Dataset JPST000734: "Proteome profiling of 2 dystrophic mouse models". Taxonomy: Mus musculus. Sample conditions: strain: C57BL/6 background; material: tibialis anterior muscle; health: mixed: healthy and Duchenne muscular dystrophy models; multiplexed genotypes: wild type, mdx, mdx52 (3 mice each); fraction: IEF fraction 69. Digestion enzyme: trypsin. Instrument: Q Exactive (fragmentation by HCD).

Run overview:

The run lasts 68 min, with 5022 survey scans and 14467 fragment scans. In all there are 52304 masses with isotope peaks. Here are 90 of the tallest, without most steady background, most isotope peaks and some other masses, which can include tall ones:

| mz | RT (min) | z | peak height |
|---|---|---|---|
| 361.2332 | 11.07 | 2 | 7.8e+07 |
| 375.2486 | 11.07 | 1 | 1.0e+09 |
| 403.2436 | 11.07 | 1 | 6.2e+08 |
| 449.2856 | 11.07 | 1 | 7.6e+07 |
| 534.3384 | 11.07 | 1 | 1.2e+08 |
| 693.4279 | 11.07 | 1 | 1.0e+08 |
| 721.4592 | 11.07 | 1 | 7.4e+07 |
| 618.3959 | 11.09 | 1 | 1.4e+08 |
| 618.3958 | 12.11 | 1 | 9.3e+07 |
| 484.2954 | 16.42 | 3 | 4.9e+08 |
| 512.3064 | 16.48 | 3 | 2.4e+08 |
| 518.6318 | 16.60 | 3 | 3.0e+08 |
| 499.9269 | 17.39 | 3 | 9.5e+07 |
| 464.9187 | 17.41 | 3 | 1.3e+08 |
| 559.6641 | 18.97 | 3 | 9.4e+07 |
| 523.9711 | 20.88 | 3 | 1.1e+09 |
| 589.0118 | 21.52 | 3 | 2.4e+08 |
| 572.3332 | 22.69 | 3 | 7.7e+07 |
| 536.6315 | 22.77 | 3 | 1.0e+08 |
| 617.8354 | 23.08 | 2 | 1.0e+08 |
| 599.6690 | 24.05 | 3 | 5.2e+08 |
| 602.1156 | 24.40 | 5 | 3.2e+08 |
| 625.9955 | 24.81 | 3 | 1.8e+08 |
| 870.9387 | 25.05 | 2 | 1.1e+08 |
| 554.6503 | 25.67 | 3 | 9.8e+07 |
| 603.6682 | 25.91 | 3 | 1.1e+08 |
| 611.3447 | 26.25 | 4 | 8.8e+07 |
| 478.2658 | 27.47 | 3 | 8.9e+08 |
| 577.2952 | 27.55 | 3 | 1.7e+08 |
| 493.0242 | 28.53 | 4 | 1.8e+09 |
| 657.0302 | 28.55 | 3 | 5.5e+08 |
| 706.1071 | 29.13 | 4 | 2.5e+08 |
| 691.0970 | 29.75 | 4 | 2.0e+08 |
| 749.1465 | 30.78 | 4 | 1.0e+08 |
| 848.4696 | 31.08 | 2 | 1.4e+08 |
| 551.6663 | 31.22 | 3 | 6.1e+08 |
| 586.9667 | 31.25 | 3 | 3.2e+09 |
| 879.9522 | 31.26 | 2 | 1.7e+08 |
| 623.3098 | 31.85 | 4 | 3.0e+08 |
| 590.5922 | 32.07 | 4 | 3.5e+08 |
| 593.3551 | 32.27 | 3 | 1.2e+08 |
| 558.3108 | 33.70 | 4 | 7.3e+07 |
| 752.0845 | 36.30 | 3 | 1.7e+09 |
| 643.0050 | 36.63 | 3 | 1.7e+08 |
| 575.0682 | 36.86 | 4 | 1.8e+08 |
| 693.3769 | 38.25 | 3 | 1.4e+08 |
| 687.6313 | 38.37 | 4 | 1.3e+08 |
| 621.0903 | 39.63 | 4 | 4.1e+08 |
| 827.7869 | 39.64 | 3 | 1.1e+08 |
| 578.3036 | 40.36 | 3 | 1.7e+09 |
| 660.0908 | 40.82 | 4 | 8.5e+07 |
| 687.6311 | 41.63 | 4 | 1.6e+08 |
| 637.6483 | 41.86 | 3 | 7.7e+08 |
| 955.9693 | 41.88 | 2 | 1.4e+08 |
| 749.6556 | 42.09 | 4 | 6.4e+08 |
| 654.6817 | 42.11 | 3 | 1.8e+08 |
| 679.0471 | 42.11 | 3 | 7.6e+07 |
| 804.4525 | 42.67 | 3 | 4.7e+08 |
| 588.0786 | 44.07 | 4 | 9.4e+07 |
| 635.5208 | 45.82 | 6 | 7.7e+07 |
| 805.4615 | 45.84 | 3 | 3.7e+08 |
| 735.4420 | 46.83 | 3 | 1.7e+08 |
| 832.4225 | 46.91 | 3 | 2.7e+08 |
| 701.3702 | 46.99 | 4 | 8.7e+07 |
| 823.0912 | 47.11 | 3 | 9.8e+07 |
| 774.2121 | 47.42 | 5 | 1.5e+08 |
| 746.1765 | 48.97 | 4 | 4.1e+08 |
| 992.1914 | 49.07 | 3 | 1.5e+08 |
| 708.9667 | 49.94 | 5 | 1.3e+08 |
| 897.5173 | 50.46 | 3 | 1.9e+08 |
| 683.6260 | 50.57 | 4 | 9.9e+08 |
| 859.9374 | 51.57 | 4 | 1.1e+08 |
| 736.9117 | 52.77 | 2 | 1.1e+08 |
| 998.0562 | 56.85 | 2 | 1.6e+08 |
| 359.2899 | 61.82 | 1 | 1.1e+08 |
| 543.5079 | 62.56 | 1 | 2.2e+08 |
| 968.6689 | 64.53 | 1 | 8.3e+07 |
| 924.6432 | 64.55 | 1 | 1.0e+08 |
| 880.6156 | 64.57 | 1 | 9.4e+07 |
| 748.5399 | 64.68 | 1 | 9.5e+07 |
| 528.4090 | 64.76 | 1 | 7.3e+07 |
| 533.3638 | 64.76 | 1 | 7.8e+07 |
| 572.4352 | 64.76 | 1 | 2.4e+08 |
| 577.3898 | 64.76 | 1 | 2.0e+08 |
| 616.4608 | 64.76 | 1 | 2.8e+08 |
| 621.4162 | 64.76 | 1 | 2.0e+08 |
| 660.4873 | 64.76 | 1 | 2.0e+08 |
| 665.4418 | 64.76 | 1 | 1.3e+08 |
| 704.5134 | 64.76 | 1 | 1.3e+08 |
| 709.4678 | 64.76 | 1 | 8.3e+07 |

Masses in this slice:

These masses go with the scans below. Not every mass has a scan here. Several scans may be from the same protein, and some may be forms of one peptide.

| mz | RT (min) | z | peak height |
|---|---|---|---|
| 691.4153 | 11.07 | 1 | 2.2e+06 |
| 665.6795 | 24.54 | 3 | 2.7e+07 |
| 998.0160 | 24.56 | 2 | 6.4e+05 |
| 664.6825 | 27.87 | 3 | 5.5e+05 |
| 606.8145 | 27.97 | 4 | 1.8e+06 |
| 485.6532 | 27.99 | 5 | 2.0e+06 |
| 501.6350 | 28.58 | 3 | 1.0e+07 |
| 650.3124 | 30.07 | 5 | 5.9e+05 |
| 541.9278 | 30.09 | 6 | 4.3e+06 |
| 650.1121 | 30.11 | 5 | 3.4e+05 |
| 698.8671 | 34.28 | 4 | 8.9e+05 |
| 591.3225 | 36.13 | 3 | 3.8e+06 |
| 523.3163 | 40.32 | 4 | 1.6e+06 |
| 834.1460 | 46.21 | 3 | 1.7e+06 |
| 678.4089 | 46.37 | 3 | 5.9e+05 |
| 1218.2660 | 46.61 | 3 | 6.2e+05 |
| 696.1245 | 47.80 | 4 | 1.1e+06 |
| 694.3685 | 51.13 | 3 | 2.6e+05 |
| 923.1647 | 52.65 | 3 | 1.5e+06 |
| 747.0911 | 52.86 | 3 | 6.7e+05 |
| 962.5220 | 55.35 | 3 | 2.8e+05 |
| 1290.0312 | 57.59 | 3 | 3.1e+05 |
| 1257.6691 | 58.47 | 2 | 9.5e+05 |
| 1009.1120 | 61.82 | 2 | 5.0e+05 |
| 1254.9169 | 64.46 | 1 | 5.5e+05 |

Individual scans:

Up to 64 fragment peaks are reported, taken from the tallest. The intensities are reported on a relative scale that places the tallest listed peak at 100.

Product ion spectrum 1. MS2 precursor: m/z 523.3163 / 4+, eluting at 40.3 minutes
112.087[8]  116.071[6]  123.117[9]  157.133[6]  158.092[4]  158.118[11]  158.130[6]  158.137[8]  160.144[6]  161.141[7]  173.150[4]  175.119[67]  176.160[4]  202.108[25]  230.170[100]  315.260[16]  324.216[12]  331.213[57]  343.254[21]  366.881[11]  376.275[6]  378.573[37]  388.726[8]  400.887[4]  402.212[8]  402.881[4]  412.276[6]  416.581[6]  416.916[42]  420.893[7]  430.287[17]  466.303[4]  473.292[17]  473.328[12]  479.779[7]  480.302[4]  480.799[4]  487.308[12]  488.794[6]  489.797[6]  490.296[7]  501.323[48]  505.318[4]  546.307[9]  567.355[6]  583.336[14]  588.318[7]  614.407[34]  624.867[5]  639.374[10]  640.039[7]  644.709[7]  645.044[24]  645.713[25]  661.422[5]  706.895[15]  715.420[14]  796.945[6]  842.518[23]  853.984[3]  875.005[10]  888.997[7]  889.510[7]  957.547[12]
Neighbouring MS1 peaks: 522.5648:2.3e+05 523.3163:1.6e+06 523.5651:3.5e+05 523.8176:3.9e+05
Assignments: 175.119 y1 +R, 661.422 y3 +K[TMT6plex]E, 331.213 y3++, 388.726 y4++ +D, 567.355 y5++ +K[TMT6plex], 378.573 y5+++, 624.867 y6++ +D, 416.916 y6+++, 583.336 y11+++, 343.254 b1 +[TMT6plex]-I, 430.287 b2 +S, 501.323 b3 +A, 614.407 b4 +L, 842.518 b6 +LD, 957.547 b7 +D, 715.420 b9++ +K[TMT6plex]D, 158.092 y1-NH3, 412.276 b2-H2O, 315.260 a1, 473.328 a3, 473.292 internal DK[TMT6plex], 487.308 internal K[TMT6plex]E, 588.318 internal DDK[TMT6plex], 112.087 Imm-R-NH3, 230.170 tag ion
Candidate peptides:
  [TMT6plex]-ISALLDDK[TMT6plex]DK[TMT6plex]ER, probability 99%

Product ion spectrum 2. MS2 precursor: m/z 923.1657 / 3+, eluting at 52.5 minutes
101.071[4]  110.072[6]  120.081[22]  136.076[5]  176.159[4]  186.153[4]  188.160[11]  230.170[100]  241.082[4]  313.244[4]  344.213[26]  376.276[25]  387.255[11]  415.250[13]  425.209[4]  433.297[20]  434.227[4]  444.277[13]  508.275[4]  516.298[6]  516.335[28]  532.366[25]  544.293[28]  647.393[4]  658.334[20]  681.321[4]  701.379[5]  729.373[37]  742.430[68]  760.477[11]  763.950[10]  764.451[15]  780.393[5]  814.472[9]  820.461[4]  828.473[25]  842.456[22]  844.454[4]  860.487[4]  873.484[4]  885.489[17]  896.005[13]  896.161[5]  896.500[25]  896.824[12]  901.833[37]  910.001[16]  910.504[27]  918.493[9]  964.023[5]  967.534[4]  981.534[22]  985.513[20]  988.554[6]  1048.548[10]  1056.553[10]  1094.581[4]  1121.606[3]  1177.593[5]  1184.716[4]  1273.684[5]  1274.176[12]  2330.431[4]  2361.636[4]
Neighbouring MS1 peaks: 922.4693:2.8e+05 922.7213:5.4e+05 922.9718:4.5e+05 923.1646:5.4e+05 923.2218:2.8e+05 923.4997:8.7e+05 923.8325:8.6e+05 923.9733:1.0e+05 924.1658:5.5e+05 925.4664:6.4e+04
Assignments: 376.276 y1 +K[TMT6plex], 433.297 y2 +G, 344.213 b1 +[TMT6plex]-N, 415.250 b2 +A, 544.293 b3 +E, 658.334 b4 +N, 729.373 b5 +A, 842.456 b6 +I, 985.513 b7 +E[Methyl], 1056.553 b8 +A, 763.950 b10++ +LK[TMT6plex], 828.473 b11++ +E, 910.001 b12++ +Y, 981.534 b13++ +E[Methyl], 1094.581 b15++ +PE, 516.335 y3-CH4SO, 742.430 y5-CH4SO, 885.489 y6-CH4SO, 1048.548 y7-CH4SO, 1177.593 y8-CH4SO, 387.255 a2, 516.298 a3, 701.379 a5, 901.833 precursor-CH4SO+++, 136.076 Imm-Y, 230.170 tag ion, 764.451 b10++ M+1, 910.504 b12++ M+1
Candidate peptides:
  [TMT6plex]-NAENAIE[Methyl]ALK[TMT6plex]EYE[Methyl]PEM[Oxidation]GK[TMT6plex], probability 80%
  [TMT6plex]-NAENAIE[Methyl]ALK[TMT6plex]EYEPE[Methyl]M[Oxidation]GK[TMT6plex], probability 5%
Positional isomers that this scan does not fully resolve.

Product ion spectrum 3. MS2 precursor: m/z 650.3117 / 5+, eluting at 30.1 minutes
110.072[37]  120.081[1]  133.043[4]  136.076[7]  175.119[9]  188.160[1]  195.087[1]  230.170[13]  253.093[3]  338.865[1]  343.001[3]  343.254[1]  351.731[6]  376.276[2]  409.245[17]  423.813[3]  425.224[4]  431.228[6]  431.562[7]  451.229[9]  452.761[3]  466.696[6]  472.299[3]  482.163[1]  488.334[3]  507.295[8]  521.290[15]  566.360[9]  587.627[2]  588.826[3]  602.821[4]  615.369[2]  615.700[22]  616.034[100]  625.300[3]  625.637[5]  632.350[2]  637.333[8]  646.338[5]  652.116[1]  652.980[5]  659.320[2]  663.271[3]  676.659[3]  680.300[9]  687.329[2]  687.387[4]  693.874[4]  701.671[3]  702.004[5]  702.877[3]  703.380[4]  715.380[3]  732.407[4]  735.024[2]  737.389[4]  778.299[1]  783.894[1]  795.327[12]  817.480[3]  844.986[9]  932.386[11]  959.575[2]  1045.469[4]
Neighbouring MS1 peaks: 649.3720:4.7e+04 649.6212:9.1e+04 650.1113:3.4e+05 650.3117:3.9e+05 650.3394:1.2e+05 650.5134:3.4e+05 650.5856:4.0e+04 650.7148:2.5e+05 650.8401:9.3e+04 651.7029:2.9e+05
Assignments: 175.119 y1 +R, 451.229 y3 +FE, 680.300 y5 +ND, 795.327 y6 +D, 932.386 y7 +H, 466.696 y7++, 1045.469 y8 +I, 687.329 y12++, 351.731 b2++ +[TMT6plex]-K[TMT6plex]D, 817.480 b3 +D, 409.245 b3++, 452.761 b4++ +S, 521.290 b5++ +H, 602.821 b6++ +Y, 646.338 b7++ +S, 431.228 b7+++, 702.877 b8++ +L, 625.300 b12+++, 701.671 b15+++ +TAG, 663.271 y5-NH3, 778.299 y6-NH3, 637.333 b7-H2O++, 693.874 b8-H2O++, 195.087 internal HG, 253.093 internal HD, 482.163 internal HDND, 110.072 Imm-H, 120.081 Imm-F, 133.043 Imm-C(cam), 136.076 Imm-Y, 230.170 tag ion, 431.562 b7+++ M+1, 625.637 b12+++ M+1, 702.004 b15+++ M+1, 703.380 b8++ M+1
Candidate peptides:
  [TMT6plex]-K[TMT6plex]DDSHYSLC[Carbamidomethyl]HGDTAGVIHDNDFER at M+1, probability 99%

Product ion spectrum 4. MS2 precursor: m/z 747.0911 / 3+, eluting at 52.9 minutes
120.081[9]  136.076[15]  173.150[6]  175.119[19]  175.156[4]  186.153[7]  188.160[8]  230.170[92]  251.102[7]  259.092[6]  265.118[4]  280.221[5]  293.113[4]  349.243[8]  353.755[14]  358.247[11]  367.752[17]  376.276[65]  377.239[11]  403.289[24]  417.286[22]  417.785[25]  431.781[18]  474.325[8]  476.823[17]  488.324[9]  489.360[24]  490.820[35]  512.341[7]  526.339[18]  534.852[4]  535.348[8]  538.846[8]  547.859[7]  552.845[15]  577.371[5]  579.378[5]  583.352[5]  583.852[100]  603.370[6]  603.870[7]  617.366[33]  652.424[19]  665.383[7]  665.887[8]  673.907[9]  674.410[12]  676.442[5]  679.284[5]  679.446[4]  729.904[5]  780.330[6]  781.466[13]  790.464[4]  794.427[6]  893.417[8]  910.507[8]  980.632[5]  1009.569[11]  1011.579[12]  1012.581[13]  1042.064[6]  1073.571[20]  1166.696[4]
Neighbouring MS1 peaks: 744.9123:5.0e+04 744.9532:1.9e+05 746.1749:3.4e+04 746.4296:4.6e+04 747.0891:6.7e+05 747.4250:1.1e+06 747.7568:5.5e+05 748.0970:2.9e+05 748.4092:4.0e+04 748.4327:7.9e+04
Assignments: 376.276 y1 +K[TMT6plex], 489.360 y2 +I, 652.424 y3 +Y, 781.466 y4 +E, 910.507 y5 +E, 1073.571 y6 +Y, 377.239 b1 +[TMT6plex]-F, 367.752 b2++ +K[TMT6plex], 417.286 b3++ +V, 980.632 b4 +F, 490.820 b4++, 526.339 b5++ +A, 1166.696 b6 +D, 583.852 b6++, 665.383 b7++ +Y, 729.904 b8++ +E, 794.427 b9++ +E, 349.243 a1, 259.092 internal EE, 265.118 internal YE-CO, 293.113 internal YE, 120.081 Imm-F, 136.076 Imm-Y, 230.170 tag ion, 665.887 b7++ M+1
Candidate peptides:
  [TMT6plex]-FK[TMT6plex]VFADYEEYIK[TMT6plex], probability 99%

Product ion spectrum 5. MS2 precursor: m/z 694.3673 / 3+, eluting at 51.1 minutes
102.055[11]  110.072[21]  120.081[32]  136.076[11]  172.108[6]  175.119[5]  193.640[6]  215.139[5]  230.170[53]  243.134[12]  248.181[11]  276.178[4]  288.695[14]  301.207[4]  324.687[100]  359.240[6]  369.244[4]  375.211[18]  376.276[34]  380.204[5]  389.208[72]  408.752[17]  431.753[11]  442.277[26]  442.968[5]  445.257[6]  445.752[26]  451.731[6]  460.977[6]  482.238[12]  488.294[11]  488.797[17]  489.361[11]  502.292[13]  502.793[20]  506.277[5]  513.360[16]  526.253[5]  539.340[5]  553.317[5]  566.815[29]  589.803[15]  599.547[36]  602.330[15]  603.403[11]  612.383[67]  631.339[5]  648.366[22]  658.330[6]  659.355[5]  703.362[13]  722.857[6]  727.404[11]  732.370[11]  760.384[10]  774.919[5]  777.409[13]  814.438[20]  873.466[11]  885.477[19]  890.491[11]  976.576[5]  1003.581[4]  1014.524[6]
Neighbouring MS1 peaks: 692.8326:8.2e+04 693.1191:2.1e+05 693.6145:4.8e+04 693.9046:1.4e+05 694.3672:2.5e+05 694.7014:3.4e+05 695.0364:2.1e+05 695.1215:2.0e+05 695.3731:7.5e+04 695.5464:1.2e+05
Assignments: 359.240 y3 +VAR[Methyl], 506.277 y4 +M[Oxidation], 193.640 b1++ +[TMT6plex]-R, 648.366 b3 +FD, 324.687 b3++, 777.409 b4 +E, 389.208 b4++, 890.491 b5 +I, 445.752 b5++, 1003.581 b6 +L, 502.292 b6++, 566.815 b7++ +E, 602.330 b8++ +A, 703.362 b10++ +SD, 172.108 y1-NH3, 442.277 y4-CH4SO, 612.383 y6-CH4SO, 659.355 y6-NH3, 814.438 y8-CH4SO, 885.477 y9-CH4SO, 1014.524 y10-CH4SO, 631.339 b3-NH3, 760.384 b4-NH3, 380.204 b4-H2O++, 873.466 b5-NH3, 215.139 internal EI-CO, 243.134 internal EI, 102.055 Imm-E, 120.081 Imm-F, 230.170 tag ion
Candidate peptides:
  [TMT6plex]-RFDEILEASDGIM[Oxidation]VAR[Methyl], probability 85%

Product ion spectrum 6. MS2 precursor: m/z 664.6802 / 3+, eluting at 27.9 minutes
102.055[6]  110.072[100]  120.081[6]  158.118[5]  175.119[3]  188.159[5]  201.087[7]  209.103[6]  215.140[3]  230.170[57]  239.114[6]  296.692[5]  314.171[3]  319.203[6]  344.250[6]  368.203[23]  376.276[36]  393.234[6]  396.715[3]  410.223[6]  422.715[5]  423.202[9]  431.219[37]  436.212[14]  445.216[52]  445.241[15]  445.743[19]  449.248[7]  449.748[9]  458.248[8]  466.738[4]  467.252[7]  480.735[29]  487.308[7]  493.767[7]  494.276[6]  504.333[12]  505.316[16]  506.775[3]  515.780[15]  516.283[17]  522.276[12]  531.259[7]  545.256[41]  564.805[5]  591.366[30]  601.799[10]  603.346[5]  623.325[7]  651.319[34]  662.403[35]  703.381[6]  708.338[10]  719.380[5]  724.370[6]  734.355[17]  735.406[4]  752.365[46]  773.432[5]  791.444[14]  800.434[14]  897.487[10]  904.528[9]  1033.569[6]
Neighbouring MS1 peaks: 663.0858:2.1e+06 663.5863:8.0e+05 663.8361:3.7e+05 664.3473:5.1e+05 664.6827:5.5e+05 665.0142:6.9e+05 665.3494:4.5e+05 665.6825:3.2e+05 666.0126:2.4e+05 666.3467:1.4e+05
Assignments: none
Candidate peptides: no confident match

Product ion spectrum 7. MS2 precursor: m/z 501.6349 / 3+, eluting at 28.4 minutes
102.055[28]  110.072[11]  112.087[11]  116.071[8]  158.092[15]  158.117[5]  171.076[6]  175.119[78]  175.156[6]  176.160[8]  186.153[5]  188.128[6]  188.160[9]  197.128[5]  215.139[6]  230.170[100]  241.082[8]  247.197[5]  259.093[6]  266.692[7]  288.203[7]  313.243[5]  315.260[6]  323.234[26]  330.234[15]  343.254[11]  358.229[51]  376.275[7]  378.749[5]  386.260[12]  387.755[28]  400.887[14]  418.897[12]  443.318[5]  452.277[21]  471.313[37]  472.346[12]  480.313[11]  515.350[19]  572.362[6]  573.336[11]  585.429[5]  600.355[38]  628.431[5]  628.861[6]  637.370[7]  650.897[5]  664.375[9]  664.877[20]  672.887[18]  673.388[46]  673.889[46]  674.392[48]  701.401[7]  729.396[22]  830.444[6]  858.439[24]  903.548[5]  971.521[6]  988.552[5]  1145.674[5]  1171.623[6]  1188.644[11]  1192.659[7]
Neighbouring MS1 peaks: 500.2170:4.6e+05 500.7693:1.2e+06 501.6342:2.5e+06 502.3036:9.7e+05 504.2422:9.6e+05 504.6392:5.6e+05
Assignments: 175.119 y1 +R, 266.692 y2++ +K[TMT6plex], 323.234 y3++ +I, 387.755 y4++ +E, 903.548 y5 +E, 452.277 y5++, 343.254 b1 +[TMT6plex]-I, 471.313 b2 +Q, 600.355 b3 +E, 729.396 b4 +E, 858.439 b5 +E, 971.521 b6 +I, 158.092 y1-NH3, 515.350 y2-NH3, 628.431 y3-NH3, 378.749 y4-H2O++, 315.260 a1, 443.318 a2, 572.362 a3, 701.401 a4, 830.444 a5, 102.055 Imm-E, 112.087 Imm-R-NH3, 230.170 tag ion
Candidate peptides:
  [TMT6plex]-IQEEEIK[TMT6plex]R, probability 99%

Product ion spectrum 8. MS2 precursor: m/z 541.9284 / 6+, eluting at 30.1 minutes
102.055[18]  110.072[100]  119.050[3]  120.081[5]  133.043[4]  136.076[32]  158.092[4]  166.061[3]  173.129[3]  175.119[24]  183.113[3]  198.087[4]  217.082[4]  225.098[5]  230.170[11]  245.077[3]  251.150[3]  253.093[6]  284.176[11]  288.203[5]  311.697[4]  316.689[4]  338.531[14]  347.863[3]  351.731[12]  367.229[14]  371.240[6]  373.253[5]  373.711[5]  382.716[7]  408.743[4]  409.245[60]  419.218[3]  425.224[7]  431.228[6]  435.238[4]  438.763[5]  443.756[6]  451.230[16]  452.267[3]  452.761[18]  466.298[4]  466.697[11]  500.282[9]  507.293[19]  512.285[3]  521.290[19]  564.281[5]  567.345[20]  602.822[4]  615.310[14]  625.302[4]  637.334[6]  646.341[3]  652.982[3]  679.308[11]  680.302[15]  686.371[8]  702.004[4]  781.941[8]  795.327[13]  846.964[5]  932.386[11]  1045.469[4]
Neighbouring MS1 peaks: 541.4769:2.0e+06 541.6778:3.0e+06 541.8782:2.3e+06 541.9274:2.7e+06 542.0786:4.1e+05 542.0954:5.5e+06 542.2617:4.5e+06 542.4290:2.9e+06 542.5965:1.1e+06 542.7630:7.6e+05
Assignments: 175.119 y1 +R, 451.230 y3 +FE, 680.302 y5 +ND, 795.327 y6 +D, 932.386 y7 +H, 466.697 y7++, 1045.469 y8 +I, 351.731 b2++ +[TMT6plex]-K[TMT6plex]D, 409.245 b3++ +D, 452.761 b4++ +S, 521.290 b5++ +H, 347.863 b5+++, 602.822 b6++ +Y, 646.341 b7++ +S, 431.228 b7+++, 625.302 b12+++, 158.092 y1-NH3, 443.756 b4-H2O++, 512.285 b5-H2O++, 637.334 b7-H2O++, 217.082 internal DT, 225.098 internal SH, 251.150 internal IH, 253.093 internal HD, 102.055 Imm-E, 110.072 Imm-H, 120.081 Imm-F, 133.043 Imm-C(cam), 136.076 Imm-Y, 230.170 tag ion
Candidate peptides:
  [TMT6plex]-K[TMT6plex]DDSHYSLC[Carbamidomethyl]HGDTAGVIHDNDFER, probability 99%

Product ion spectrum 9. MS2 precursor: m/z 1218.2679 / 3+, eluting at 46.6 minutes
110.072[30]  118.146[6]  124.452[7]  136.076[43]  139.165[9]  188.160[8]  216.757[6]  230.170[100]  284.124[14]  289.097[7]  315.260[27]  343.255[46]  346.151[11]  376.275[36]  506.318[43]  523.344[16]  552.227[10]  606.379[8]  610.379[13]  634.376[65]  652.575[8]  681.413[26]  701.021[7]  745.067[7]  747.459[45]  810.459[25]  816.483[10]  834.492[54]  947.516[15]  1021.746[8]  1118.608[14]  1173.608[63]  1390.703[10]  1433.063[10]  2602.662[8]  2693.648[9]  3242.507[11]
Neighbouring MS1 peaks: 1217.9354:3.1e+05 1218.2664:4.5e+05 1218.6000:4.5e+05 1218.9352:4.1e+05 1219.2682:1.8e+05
Assignments: 376.275 y1 +K[TMT6plex], 523.344 y2 +F, 610.379 y3 +S, 681.413 y4 +A, 810.459 y5 +E, 947.516 y6 +H, 1173.608 y8 +PE, 343.255 b1 +[TMT6plex]-L, 506.318 b2 +Y, 634.376 b3 +Q, 747.459 b4 +L, 834.492 b5 +S, 1390.703 b11, 816.483 b5-H2O, 315.260 a1, 606.379 a3, 284.124 internal PAD, 289.097 internal C[Carbamidomethyl]Q, 110.072 Imm-H, 136.076 Imm-Y, 230.170 tag ion
Candidate peptides:
  [TMT6plex]-LYQLSPADSGEYVC[Carbamidomethyl]QVAGSSHPEHEASFK[TMT6plex] at M+1, probability 90%

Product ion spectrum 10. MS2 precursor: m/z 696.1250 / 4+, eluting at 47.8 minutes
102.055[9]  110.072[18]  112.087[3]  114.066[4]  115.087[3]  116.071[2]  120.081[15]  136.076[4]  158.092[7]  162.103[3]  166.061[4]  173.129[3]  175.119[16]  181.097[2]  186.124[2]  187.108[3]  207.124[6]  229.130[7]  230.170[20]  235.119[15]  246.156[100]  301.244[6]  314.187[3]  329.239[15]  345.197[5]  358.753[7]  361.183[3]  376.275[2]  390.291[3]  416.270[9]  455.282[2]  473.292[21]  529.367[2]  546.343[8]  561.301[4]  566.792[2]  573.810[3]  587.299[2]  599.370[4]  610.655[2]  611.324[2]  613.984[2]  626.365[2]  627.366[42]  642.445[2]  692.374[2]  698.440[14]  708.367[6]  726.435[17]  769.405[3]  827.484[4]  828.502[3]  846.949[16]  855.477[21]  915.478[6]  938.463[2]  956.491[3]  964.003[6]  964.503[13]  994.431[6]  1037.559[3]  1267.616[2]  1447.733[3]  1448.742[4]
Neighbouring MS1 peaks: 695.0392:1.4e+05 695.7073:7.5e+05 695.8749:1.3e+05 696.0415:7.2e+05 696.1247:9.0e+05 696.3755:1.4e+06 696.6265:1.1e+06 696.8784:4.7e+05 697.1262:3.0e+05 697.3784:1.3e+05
Assignments: 175.119 y1 +R, 246.156 y2 +A, 361.183 y3 +D, 181.097 y3++, 561.301 y5 +TV, 708.367 y6 +F, 938.463 y8 +TE, 1267.616 y11 +EVT, 846.949 y15++, 915.478 y16++ +H, 610.655 y16+++, 964.003 y17++ +P, 329.239 b1 +[TMT6plex]-V, 416.270 b2 +S, 473.292 b3 +G, 627.366 b5 +PG, 726.435 b6 +V, 855.477 b7 +E, 573.810 b10++ +PHG, 1037.559 b18++, 158.092 y1-NH3, 229.130 y2-NH3, 455.282 b3-H2O, 301.244 a1, 599.370 a5, 698.440 a6, 827.484 a7, 207.124 internal PH-CO, 235.119 internal PH, 102.055 Imm-E, 110.072 Imm-H, 112.087 Imm-R-NH3, 120.081 Imm-F, 230.170 tag ion, 964.503 y17++ M+1
Candidate peptides:
  [TMT6plex]-VSGPGVEPHGVLREVTTEFTVDAR, probability 99%

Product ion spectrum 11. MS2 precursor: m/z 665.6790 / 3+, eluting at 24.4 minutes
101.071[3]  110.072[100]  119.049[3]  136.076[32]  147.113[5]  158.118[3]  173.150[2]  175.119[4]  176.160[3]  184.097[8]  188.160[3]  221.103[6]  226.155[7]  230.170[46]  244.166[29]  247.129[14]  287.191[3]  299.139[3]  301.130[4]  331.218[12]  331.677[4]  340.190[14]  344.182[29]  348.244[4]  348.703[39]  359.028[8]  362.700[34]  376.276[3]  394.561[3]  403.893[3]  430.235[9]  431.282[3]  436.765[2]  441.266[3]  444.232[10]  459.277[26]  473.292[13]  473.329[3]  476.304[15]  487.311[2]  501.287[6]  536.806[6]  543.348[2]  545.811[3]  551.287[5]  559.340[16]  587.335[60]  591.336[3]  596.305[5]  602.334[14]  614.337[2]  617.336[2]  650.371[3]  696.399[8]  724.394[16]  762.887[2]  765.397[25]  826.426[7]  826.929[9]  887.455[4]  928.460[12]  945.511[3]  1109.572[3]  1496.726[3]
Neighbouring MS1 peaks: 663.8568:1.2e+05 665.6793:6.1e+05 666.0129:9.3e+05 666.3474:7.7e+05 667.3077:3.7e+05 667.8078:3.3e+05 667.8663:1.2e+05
Assignments: 376.276 y1 +K[TMT6plex], 473.329 y2 +P, 945.511 y5 +EK[Succinyl]D, 331.218 b1 +[TMT6plex]-T, 459.277 b2 +Q, 587.335 b3 +Q, 724.394 b4 +H, 362.700 b4++, 887.455 b5 +Y, 444.232 b5++, 441.266 b2-H2O, 431.282 a2, 559.340 a3, 696.399 a4, 301.130 internal HY, 101.071 Imm-Q, 110.072 Imm-H, 136.076 Imm-Y, 230.170 tag ion
Candidate peptides:
  [TMT6plex]-TQQHYYEK[Succinyl]DPK[TMT6plex], probability 90%

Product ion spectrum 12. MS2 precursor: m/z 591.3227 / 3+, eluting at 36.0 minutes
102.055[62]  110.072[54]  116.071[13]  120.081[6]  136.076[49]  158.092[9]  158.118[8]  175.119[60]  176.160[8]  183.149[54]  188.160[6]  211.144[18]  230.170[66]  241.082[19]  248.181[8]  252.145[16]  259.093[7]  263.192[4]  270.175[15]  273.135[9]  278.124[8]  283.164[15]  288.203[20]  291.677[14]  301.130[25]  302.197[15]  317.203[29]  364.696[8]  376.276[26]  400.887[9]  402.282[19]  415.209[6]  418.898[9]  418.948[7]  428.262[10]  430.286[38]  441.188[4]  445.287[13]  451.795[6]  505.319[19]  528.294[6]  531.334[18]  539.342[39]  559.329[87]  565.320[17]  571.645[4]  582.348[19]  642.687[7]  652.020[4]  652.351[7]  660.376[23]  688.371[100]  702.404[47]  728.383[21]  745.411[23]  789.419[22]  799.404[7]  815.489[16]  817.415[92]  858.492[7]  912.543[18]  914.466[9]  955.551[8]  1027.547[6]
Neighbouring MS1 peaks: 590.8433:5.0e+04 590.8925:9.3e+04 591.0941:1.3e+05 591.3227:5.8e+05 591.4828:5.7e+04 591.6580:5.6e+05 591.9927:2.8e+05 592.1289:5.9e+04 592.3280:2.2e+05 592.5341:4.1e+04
Assignments: 175.119 y1 +R, 288.203 y2 +L, 445.287 y3 +R[Deamidated], 582.348 y4 +H, 291.677 y4++, 745.411 y5 +Y, 858.492 y6 +I, 955.551 y7 +P, 728.383 y11++, 317.203 b1 +[TMT6plex]-S, 430.286 b2 +L, 559.329 b3 +E, 688.371 b4 +E, 817.415 b5 +E, 914.466 b6 +P, 1027.547 b7 +I, 158.092 y1-NH3, 428.262 y3-NH3, 565.320 y4-NH3, 283.164 y4-NH3++, 364.696 y5-NH3++, 799.404 b5-H2O, 531.334 a3, 660.376 a4, 789.419 a5, 183.149 internal PI-CO, 211.144 internal PI, 241.082 internal EE-H2O, 259.093 internal EE, 273.135 internal YH-CO, 301.130 internal YH, 102.055 Imm-E, 110.072 Imm-H, 136.076 Imm-Y, 230.170 tag ion
Candidate peptides:
  [TMT6plex]-SLEEEPIYHR[Deamidated]LR, probability 90%

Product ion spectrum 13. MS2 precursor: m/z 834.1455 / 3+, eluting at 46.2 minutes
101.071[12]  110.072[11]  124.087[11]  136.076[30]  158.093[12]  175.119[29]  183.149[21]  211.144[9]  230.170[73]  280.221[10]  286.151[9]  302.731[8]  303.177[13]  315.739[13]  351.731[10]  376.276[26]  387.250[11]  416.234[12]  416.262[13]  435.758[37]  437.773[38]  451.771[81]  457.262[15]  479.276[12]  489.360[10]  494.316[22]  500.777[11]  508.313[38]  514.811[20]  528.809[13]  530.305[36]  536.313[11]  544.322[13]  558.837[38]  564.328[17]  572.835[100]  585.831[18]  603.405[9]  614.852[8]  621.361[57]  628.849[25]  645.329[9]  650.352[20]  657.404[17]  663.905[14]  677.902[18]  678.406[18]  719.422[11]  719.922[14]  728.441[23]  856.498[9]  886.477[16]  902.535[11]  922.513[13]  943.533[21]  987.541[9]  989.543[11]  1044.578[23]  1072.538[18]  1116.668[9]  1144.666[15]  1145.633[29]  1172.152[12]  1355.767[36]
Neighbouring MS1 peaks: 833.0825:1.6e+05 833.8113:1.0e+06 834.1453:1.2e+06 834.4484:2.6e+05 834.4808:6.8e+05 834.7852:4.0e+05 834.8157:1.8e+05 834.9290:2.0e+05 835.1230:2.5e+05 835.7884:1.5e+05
Assignments: 175.119 y1 +R, 303.177 y3 +AG, 416.262 y4 +I, 544.322 y5 +Q, 657.404 y6 +L, 728.441 y7 +A, 856.498 y8 +Q, 943.533 y9 +S, 1044.578 y10 +T, 1145.633 y11 +T, 1355.767 y13 +PI, 416.234 b2 +[TMT6plex]-GE, 387.250 b3++ +K[TMT6plex], 902.535 b4 +E, 451.771 b4++, 508.313 b5++ +L, 1144.666 b6 +E, 572.835 b6++, 621.361 b7++ +P, 677.902 b8++ +I, 158.093 y1-NH3, 286.151 y3-NH3, 719.422 b9-H2O++, 1116.668 a6, 183.149 internal PI-CO, 211.144 internal PI, 101.071 Imm-Q, 230.170 tag ion, 678.406 b8++ M+1, 719.922 b9-H2O++ M+1
Candidate peptides:
  [TMT6plex]-GEK[TMT6plex]ELEPITTSQALQIAGR at M+1, probability 99%

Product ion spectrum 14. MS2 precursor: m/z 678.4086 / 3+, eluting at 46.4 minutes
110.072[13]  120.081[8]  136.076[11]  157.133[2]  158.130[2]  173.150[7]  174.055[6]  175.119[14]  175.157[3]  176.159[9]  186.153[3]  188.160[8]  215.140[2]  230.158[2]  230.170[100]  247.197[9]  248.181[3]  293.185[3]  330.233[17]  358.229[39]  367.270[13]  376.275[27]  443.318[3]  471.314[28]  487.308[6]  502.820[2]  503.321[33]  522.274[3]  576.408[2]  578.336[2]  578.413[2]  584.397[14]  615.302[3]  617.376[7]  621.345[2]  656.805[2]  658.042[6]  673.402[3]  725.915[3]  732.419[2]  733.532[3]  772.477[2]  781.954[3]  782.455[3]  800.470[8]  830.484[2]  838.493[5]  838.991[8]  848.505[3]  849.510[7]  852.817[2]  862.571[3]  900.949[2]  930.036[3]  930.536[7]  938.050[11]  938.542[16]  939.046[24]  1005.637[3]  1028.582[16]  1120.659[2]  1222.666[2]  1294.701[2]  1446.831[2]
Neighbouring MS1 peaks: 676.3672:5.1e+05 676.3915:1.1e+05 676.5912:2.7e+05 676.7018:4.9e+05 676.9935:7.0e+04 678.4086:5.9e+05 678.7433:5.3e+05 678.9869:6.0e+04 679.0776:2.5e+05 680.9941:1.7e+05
Assignments: 376.275 y1 +K[TMT6plex], 733.532 y2 +K[TMT6plex], 367.270 y2++, 862.571 y3 +E, 1005.637 y4 +E[Methyl], 503.321 y4++, 1120.659 y5 +D, 617.376 y6++ +L, 781.954 y9++ +LSE, 838.493 y10++ +L, 358.229 b1 +[TMT6plex]-Q, 471.314 b2 +L, 584.397 b3 +L, 800.470 b5 +SE, 1028.582 b7 +LD, 782.455 b5-H2O, 330.233 a1, 443.318 a2, 772.477 a5, 487.308 internal EK[TMT6plex], 230.170 tag ion, 838.991 y10++ M+1
Candidate peptides:
  [TMT6plex]-QLLSELDE[Methyl]EK[TMT6plex]K[TMT6plex], probability 85%
  [TMT6plex]-QLLSELDEE[Methyl]K[TMT6plex]K[TMT6plex], probability 5%
Positional isomers that this scan does not fully resolve.

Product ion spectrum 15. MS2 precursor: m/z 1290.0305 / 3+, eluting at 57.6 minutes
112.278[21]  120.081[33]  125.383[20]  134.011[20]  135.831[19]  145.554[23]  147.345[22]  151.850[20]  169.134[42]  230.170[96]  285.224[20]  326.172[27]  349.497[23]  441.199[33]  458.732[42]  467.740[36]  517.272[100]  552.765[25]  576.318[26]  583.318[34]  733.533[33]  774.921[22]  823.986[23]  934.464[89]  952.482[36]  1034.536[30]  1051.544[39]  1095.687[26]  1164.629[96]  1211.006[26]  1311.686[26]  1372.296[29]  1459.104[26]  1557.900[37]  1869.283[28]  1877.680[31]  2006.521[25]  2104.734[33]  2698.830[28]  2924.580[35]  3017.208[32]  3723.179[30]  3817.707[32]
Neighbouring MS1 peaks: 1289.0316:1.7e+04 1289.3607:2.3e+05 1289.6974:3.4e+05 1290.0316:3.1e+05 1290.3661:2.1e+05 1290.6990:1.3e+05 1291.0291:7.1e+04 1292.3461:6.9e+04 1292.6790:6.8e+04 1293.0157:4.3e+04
Assignments: 733.533 y2 +K[TMT6plex]K[TMT6plex], 1095.687 y5 +TNF, 1557.900 y9, 576.318 b4, 952.482 b8, 1051.544 b9 +V, 1164.629 b10 +L, 1311.686 b11 +F, 934.464 b8-H2O, 326.172 internal PVE, 441.199 internal PVED, 120.081 Imm-F, 230.170 tag ion
Candidate peptides:
  [TMT6plex]-TSTGSTSTVLFSTQAPVEDAVFSEVTNFK[TMT6plex]K[TMT6plex] at M+2, probability 90%

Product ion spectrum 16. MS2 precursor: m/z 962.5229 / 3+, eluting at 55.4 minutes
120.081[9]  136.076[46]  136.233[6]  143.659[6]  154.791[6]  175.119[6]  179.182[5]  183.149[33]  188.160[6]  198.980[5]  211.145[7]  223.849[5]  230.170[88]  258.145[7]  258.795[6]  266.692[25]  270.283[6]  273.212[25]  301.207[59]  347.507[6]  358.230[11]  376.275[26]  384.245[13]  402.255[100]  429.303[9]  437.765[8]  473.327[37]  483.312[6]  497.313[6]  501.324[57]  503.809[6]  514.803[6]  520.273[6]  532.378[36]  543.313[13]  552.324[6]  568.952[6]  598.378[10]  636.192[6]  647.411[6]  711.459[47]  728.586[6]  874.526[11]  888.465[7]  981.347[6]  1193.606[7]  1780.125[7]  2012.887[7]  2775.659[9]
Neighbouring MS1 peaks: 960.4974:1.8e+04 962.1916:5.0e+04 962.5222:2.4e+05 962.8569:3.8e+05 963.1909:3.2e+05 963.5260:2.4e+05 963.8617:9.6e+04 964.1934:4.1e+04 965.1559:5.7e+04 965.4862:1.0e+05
Assignments: 376.275 y1 +K[TMT6plex], 532.378 y2 +R, 266.692 y2++, 647.411 y3 +D, 301.207 b1 +[TMT6plex]-A, 402.255 b2 +T, 501.324 b3 +V, 598.378 b4 +P, 711.459 b5 +I, 874.526 b6 +Y, 888.465 y5-NH3, 384.245 b2-H2O, 483.312 b3-H2O, 273.212 a1, 473.327 a3, 183.149 internal PI-CO, 211.145 internal PI, 258.145 internal TGV, 136.076 Imm-Y, 230.170 tag ion
Candidate peptides:
  [TMT6plex]-ATVPIYATGVLTC[Carbamidomethyl]YIQEEDRK[TMT6plex], probability 90%

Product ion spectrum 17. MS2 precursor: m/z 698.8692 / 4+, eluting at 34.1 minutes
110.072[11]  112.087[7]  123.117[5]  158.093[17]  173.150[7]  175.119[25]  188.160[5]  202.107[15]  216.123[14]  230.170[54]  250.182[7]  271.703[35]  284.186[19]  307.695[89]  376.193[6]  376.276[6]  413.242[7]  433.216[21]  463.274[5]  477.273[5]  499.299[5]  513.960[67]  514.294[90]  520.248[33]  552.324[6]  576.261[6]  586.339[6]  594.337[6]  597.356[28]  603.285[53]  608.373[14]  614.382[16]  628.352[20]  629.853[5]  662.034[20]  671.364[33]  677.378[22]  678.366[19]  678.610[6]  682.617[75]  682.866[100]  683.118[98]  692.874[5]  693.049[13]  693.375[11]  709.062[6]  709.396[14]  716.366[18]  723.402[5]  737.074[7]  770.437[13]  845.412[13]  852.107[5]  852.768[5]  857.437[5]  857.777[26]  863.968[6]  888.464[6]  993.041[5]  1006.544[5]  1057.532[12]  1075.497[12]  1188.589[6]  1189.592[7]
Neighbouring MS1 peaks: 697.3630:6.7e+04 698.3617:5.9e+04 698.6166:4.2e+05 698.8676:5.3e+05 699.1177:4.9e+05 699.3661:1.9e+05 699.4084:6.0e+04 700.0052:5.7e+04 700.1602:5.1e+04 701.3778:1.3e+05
Assignments: 175.119 y1 +R, 376.193 y4 +GGS, 433.216 y5 +G, 520.248 y6 +S, 250.182 b2++ +[TMT6plex]-IR, 614.382 b3 +D, 307.695 b3++, 413.242 b5++ +PN, 477.273 b6++ +Q, 770.437 b10++, 513.960 b10+++, 628.352 b13+++ +ITE, 1006.544 b14++ +E, 671.364 b14+++, 709.062 b15+++ +I, 158.093 y1-NH3, 603.285 y7-CH4SO, 716.366 y8-CH4SO, 845.412 y9-CH4SO, 1075.497 y11-CH4SO, 1188.589 y12-CH4SO, 597.356 b3-NH3, 682.617 precursor-CH4SO++++, 112.087 Imm-R-NH3, 230.170 tag ion, 514.294 b10+++ M+1, 682.866 precursor-CH4SO++++ M+1, 683.118 precursor-CH4SO++++ M+2, 709.396 b15+++ M+1, 1189.592 y12-CH4SO M+1
Candidate peptides:
  [TMT6plex]-IRDPNQGGK[TMT6plex]DITEEIM[Oxidation]SGGGSR at M+1, probability 99%

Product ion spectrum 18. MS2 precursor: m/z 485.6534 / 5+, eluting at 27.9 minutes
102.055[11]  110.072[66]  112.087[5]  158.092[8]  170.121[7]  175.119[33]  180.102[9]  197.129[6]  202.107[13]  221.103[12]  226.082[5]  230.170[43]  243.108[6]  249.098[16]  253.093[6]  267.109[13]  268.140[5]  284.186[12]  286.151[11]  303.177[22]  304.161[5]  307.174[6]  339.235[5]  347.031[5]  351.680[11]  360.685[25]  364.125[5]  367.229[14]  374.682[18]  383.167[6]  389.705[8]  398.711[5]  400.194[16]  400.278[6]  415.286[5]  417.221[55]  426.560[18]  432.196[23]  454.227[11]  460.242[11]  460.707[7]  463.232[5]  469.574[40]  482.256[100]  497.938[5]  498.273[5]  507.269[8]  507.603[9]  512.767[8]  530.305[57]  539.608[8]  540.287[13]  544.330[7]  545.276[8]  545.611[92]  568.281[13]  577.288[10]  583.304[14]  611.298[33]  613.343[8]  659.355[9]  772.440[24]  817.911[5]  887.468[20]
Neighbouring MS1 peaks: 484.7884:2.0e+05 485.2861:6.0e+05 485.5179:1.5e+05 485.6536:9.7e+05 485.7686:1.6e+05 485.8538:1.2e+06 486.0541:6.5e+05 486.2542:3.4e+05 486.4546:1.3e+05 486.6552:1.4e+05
Assignments: 175.119 y1 +R, 303.177 y2 +Q, 417.221 y3 +N, 530.305 y4 +I, 367.229 b1 +[TMT6plex]-H, 482.256 b2 +D, 611.298 b3 +E, 374.682 b4++ +H, 432.196 b5++ +N[Deamidated], 460.707 b6++ +G, 426.560 b7+++ +K[TMT6plex], 469.574 b8+++ +E, 507.269 b9+++ +L, 817.911 b10++ +D, 545.611 b10+++, 583.304 b11+++ +L, 158.092 y1-NH3, 286.151 y2-NH3, 400.194 y3-NH3, 613.343 y5-CH4SO, 339.235 a1, 243.108 internal NQ, 249.098 internal EH-H2O, 253.093 internal HN[Deamidated], 267.109 internal EH, 415.286 internal GK[TMT6plex], 544.330 internal GK[TMT6plex]E, 659.355 internal N[Deamidated]GK[TMT6plex]E, 102.055 Imm-E, 110.072 Imm-H, 112.087 Imm-R-NH3, 230.170 tag ion, 507.603 b9+++ M+1
Candidate peptides:
  [TMT6plex]-HDEHN[Deamidated]GK[TMT6plex]ELDLM[Oxidation]INQR, probability 99%

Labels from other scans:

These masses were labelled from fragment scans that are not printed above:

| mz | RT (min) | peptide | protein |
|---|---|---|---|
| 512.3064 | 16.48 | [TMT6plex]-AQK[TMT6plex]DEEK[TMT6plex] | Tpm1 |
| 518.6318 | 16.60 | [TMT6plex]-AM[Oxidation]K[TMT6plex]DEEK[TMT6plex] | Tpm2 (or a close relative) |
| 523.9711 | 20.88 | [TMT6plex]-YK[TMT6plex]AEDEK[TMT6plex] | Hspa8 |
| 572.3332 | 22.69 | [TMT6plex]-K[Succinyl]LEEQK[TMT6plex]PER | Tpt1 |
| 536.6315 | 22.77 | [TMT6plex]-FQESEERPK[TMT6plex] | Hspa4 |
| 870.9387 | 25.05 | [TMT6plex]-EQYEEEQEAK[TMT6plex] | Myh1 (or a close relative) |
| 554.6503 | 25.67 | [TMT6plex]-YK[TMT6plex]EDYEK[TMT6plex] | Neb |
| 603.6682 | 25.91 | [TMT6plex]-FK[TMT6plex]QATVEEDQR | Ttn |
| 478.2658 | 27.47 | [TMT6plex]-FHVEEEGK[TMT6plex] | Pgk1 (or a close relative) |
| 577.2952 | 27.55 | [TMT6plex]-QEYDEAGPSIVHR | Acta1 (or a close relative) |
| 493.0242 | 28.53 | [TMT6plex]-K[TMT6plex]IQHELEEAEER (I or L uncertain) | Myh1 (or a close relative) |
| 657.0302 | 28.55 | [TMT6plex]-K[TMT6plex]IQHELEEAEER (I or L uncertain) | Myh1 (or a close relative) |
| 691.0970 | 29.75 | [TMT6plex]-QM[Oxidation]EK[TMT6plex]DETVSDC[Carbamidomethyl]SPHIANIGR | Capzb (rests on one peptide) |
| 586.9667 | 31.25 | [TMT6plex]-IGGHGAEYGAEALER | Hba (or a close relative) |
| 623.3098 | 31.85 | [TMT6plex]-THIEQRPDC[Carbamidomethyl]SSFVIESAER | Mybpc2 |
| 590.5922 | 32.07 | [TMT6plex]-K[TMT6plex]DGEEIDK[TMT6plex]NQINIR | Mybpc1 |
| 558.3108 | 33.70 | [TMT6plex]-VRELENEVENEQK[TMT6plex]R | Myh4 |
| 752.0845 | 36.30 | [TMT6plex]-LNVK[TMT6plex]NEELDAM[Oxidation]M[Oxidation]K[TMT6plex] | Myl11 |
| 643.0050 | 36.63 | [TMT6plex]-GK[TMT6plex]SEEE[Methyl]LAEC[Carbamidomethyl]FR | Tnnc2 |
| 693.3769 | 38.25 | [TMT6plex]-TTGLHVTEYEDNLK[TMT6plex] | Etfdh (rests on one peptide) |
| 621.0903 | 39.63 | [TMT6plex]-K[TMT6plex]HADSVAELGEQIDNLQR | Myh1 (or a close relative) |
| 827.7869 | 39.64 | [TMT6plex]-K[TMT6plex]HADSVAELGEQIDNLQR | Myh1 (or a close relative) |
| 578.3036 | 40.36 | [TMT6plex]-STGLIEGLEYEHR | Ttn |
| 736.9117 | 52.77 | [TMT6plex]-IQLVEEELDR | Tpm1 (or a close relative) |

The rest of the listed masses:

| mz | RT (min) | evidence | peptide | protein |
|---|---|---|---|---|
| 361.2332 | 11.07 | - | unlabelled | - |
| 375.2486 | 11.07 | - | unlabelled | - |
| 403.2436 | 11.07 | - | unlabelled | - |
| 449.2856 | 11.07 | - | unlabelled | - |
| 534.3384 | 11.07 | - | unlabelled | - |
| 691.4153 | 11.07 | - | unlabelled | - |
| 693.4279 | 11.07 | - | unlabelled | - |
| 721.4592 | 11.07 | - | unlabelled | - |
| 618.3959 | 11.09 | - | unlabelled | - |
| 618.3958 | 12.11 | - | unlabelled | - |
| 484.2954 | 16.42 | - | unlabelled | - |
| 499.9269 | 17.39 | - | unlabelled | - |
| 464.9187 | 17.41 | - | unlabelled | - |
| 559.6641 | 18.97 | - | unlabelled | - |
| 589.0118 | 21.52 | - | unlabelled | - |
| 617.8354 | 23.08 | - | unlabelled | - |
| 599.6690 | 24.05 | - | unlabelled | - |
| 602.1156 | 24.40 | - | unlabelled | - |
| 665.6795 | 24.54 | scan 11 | [TMT6plex]-TQQHYYEK[Succinyl]DPK[TMT6plex] | Pygm |
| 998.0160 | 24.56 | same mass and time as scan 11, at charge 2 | [TMT6plex]-TQQHYYEK[Succinyl]DPK[TMT6plex] | Pygm |
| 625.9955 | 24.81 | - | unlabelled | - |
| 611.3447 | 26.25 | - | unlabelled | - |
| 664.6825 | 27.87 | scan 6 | unlabelled | - |
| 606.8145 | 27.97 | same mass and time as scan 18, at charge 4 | [TMT6plex]-HDEHN[Deamidated]GK[TMT6plex]ELDLM[Oxidation]INQR | Ppp1r3a |
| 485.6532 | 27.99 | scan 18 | [TMT6plex]-HDEHN[Deamidated]GK[TMT6plex]ELDLM[Oxidation]INQR | Ppp1r3a |
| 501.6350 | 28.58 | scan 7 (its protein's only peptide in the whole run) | [TMT6plex]-IQEEEIK[TMT6plex]R | Pcnt (rests on one peptide) |
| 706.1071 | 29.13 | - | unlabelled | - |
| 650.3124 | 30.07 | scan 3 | [TMT6plex]-K[TMT6plex]DDSHYSLC[Carbamidomethyl]HGDTAGVIHDNDFER at M+1 | Ppp1r3a |
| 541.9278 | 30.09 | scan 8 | [TMT6plex]-K[TMT6plex]DDSHYSLC[Carbamidomethyl]HGDTAGVIHDNDFER | Ppp1r3a |
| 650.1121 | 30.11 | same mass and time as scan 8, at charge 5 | [TMT6plex]-K[TMT6plex]DDSHYSLC[Carbamidomethyl]HGDTAGVIHDNDFER | Ppp1r3a |
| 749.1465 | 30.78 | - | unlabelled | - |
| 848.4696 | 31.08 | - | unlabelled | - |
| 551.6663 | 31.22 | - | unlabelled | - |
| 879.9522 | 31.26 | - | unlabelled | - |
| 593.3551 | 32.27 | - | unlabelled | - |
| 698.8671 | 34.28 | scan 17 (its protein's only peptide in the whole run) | [TMT6plex]-IRDPNQGGK[TMT6plex]DITEEIM[Oxidation]SGGGSR at M+1 | Eif4g3 (rests on one peptide) |
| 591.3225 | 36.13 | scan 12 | [TMT6plex]-SLEEEPIYHR[Deamidated]LR | Ppp1r12b |
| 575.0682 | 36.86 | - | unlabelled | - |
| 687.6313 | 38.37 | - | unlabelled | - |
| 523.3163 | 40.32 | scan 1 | [TMT6plex]-ISALLDDK[TMT6plex]DK[TMT6plex]ER | Ppp1r12b |
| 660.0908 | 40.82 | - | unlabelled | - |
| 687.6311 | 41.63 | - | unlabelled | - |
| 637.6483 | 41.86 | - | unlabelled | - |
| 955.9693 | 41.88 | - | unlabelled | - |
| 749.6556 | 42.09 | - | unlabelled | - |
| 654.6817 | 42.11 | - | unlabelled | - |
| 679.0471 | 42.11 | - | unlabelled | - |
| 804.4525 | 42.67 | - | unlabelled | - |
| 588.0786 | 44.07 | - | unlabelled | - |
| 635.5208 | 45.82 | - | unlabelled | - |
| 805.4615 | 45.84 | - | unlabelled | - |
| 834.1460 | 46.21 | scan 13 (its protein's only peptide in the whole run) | [TMT6plex]-GEK[TMT6plex]ELEPITTSQALQIAGR at M+1 | Supv3l1 (rests on one peptide) |
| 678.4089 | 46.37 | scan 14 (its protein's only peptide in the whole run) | [TMT6plex]-QLLSELDE[Methyl]EK[TMT6plex]K[TMT6plex] (site uncertain) | Sh3kbp1 (rests on one peptide) |
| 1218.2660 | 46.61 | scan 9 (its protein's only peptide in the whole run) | [TMT6plex]-LYQLSPADSGEYVC[Carbamidomethyl]QVAGSSHPEHEASFK[TMT6plex] at M+1 | Hspg2 (rests on one peptide) |
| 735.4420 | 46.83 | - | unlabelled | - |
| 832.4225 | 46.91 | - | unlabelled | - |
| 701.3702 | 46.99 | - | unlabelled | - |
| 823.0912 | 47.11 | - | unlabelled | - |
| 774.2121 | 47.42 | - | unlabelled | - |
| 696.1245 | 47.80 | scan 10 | [TMT6plex]-VSGPGVEPHGVLREVTTEFTVDAR | Flnc |
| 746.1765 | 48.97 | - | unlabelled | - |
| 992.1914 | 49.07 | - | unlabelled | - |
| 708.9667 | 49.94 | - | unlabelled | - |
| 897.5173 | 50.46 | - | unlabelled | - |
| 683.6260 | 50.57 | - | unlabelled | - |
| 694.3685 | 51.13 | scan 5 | [TMT6plex]-RFDEILEASDGIM[Oxidation]VAR[Methyl] | Pkm |
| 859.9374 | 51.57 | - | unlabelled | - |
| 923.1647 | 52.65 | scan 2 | [TMT6plex]-NAENAIE[Methyl]ALK[TMT6plex]EYE[Methyl]PEM[Oxidation]GK[TMT6plex] (site uncertain) | Atp2a1 (or a close relative) |
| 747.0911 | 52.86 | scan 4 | [TMT6plex]-FK[TMT6plex]VFADYEEYIK[TMT6plex] | Pygm |
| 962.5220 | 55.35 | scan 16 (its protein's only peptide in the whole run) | [TMT6plex]-ATVPIYATGVLTC[Carbamidomethyl]YIQEEDRK[TMT6plex] | Relch (rests on one peptide) |
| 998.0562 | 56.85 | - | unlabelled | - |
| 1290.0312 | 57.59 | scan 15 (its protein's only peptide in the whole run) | [TMT6plex]-TSTGSTSTVLFSTQAPVEDAVFSEVTNFK[TMT6plex]K[TMT6plex] at M+2 | Dennd4c (rests on one peptide) |
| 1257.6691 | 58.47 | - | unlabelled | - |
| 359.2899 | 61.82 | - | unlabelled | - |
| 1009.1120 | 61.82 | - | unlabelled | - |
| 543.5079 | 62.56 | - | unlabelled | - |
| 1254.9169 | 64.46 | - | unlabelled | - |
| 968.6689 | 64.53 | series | likely a PEG-type polymer or detergent, in a series with steps of C2H4O | - |
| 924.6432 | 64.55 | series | likely a PEG-type polymer or detergent, in a series with steps of C2H4O | - |
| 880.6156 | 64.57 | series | likely a PEG-type polymer or detergent, in a series with steps of C2H4O | - |
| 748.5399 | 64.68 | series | likely a PEG-type polymer or detergent, in a series with steps of C2H4O | - |
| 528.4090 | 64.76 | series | likely a PEG-type polymer or detergent, in a series with steps of C2H4O | - |
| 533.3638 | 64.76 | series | likely a PEG-type polymer or detergent, in a series with steps of C2H4O | - |
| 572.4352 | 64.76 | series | likely a PEG-type polymer or detergent, in a series with steps of C2H4O | - |
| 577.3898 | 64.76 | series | likely a PEG-type polymer or detergent, in a series with steps of C2H4O | - |
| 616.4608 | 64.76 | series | likely a PEG-type polymer or detergent, in a series with steps of C2H4O | - |
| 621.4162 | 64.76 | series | likely a PEG-type polymer or detergent, in a series with steps of C2H4O | - |
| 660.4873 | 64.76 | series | likely a PEG-type polymer or detergent, in a series with steps of C2H4O | - |
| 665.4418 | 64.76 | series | likely a PEG-type polymer or detergent, in a series with steps of C2H4O | - |
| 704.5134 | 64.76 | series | likely a PEG-type polymer or detergent, in a series with steps of C2H4O | - |
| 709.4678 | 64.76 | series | likely a PEG-type polymer or detergent, in a series with steps of C2H4O | - |

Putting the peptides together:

- Scans 1 and 12: 2 peptides of Protein phosphatase 1 regulatory subunit 12B (Ppp1r12b, Q8BG95). These scans cover residues 476-487 and 705-716 of its 976 residues.
- Scans 3, 8 and 18: 2 peptides of Protein phosphatase 1 regulatory subunit 3A (Ppp1r3a, Q99MR9). These scans cover residues 313-328 and 757-780 of its 1089 residues.
- Scans 4 and 11: 2 peptides of Glycogen phosphorylase, muscle form (Pygm, Q9WUB3). These scans cover residues 71-81 and 772-783 of its 842 residues.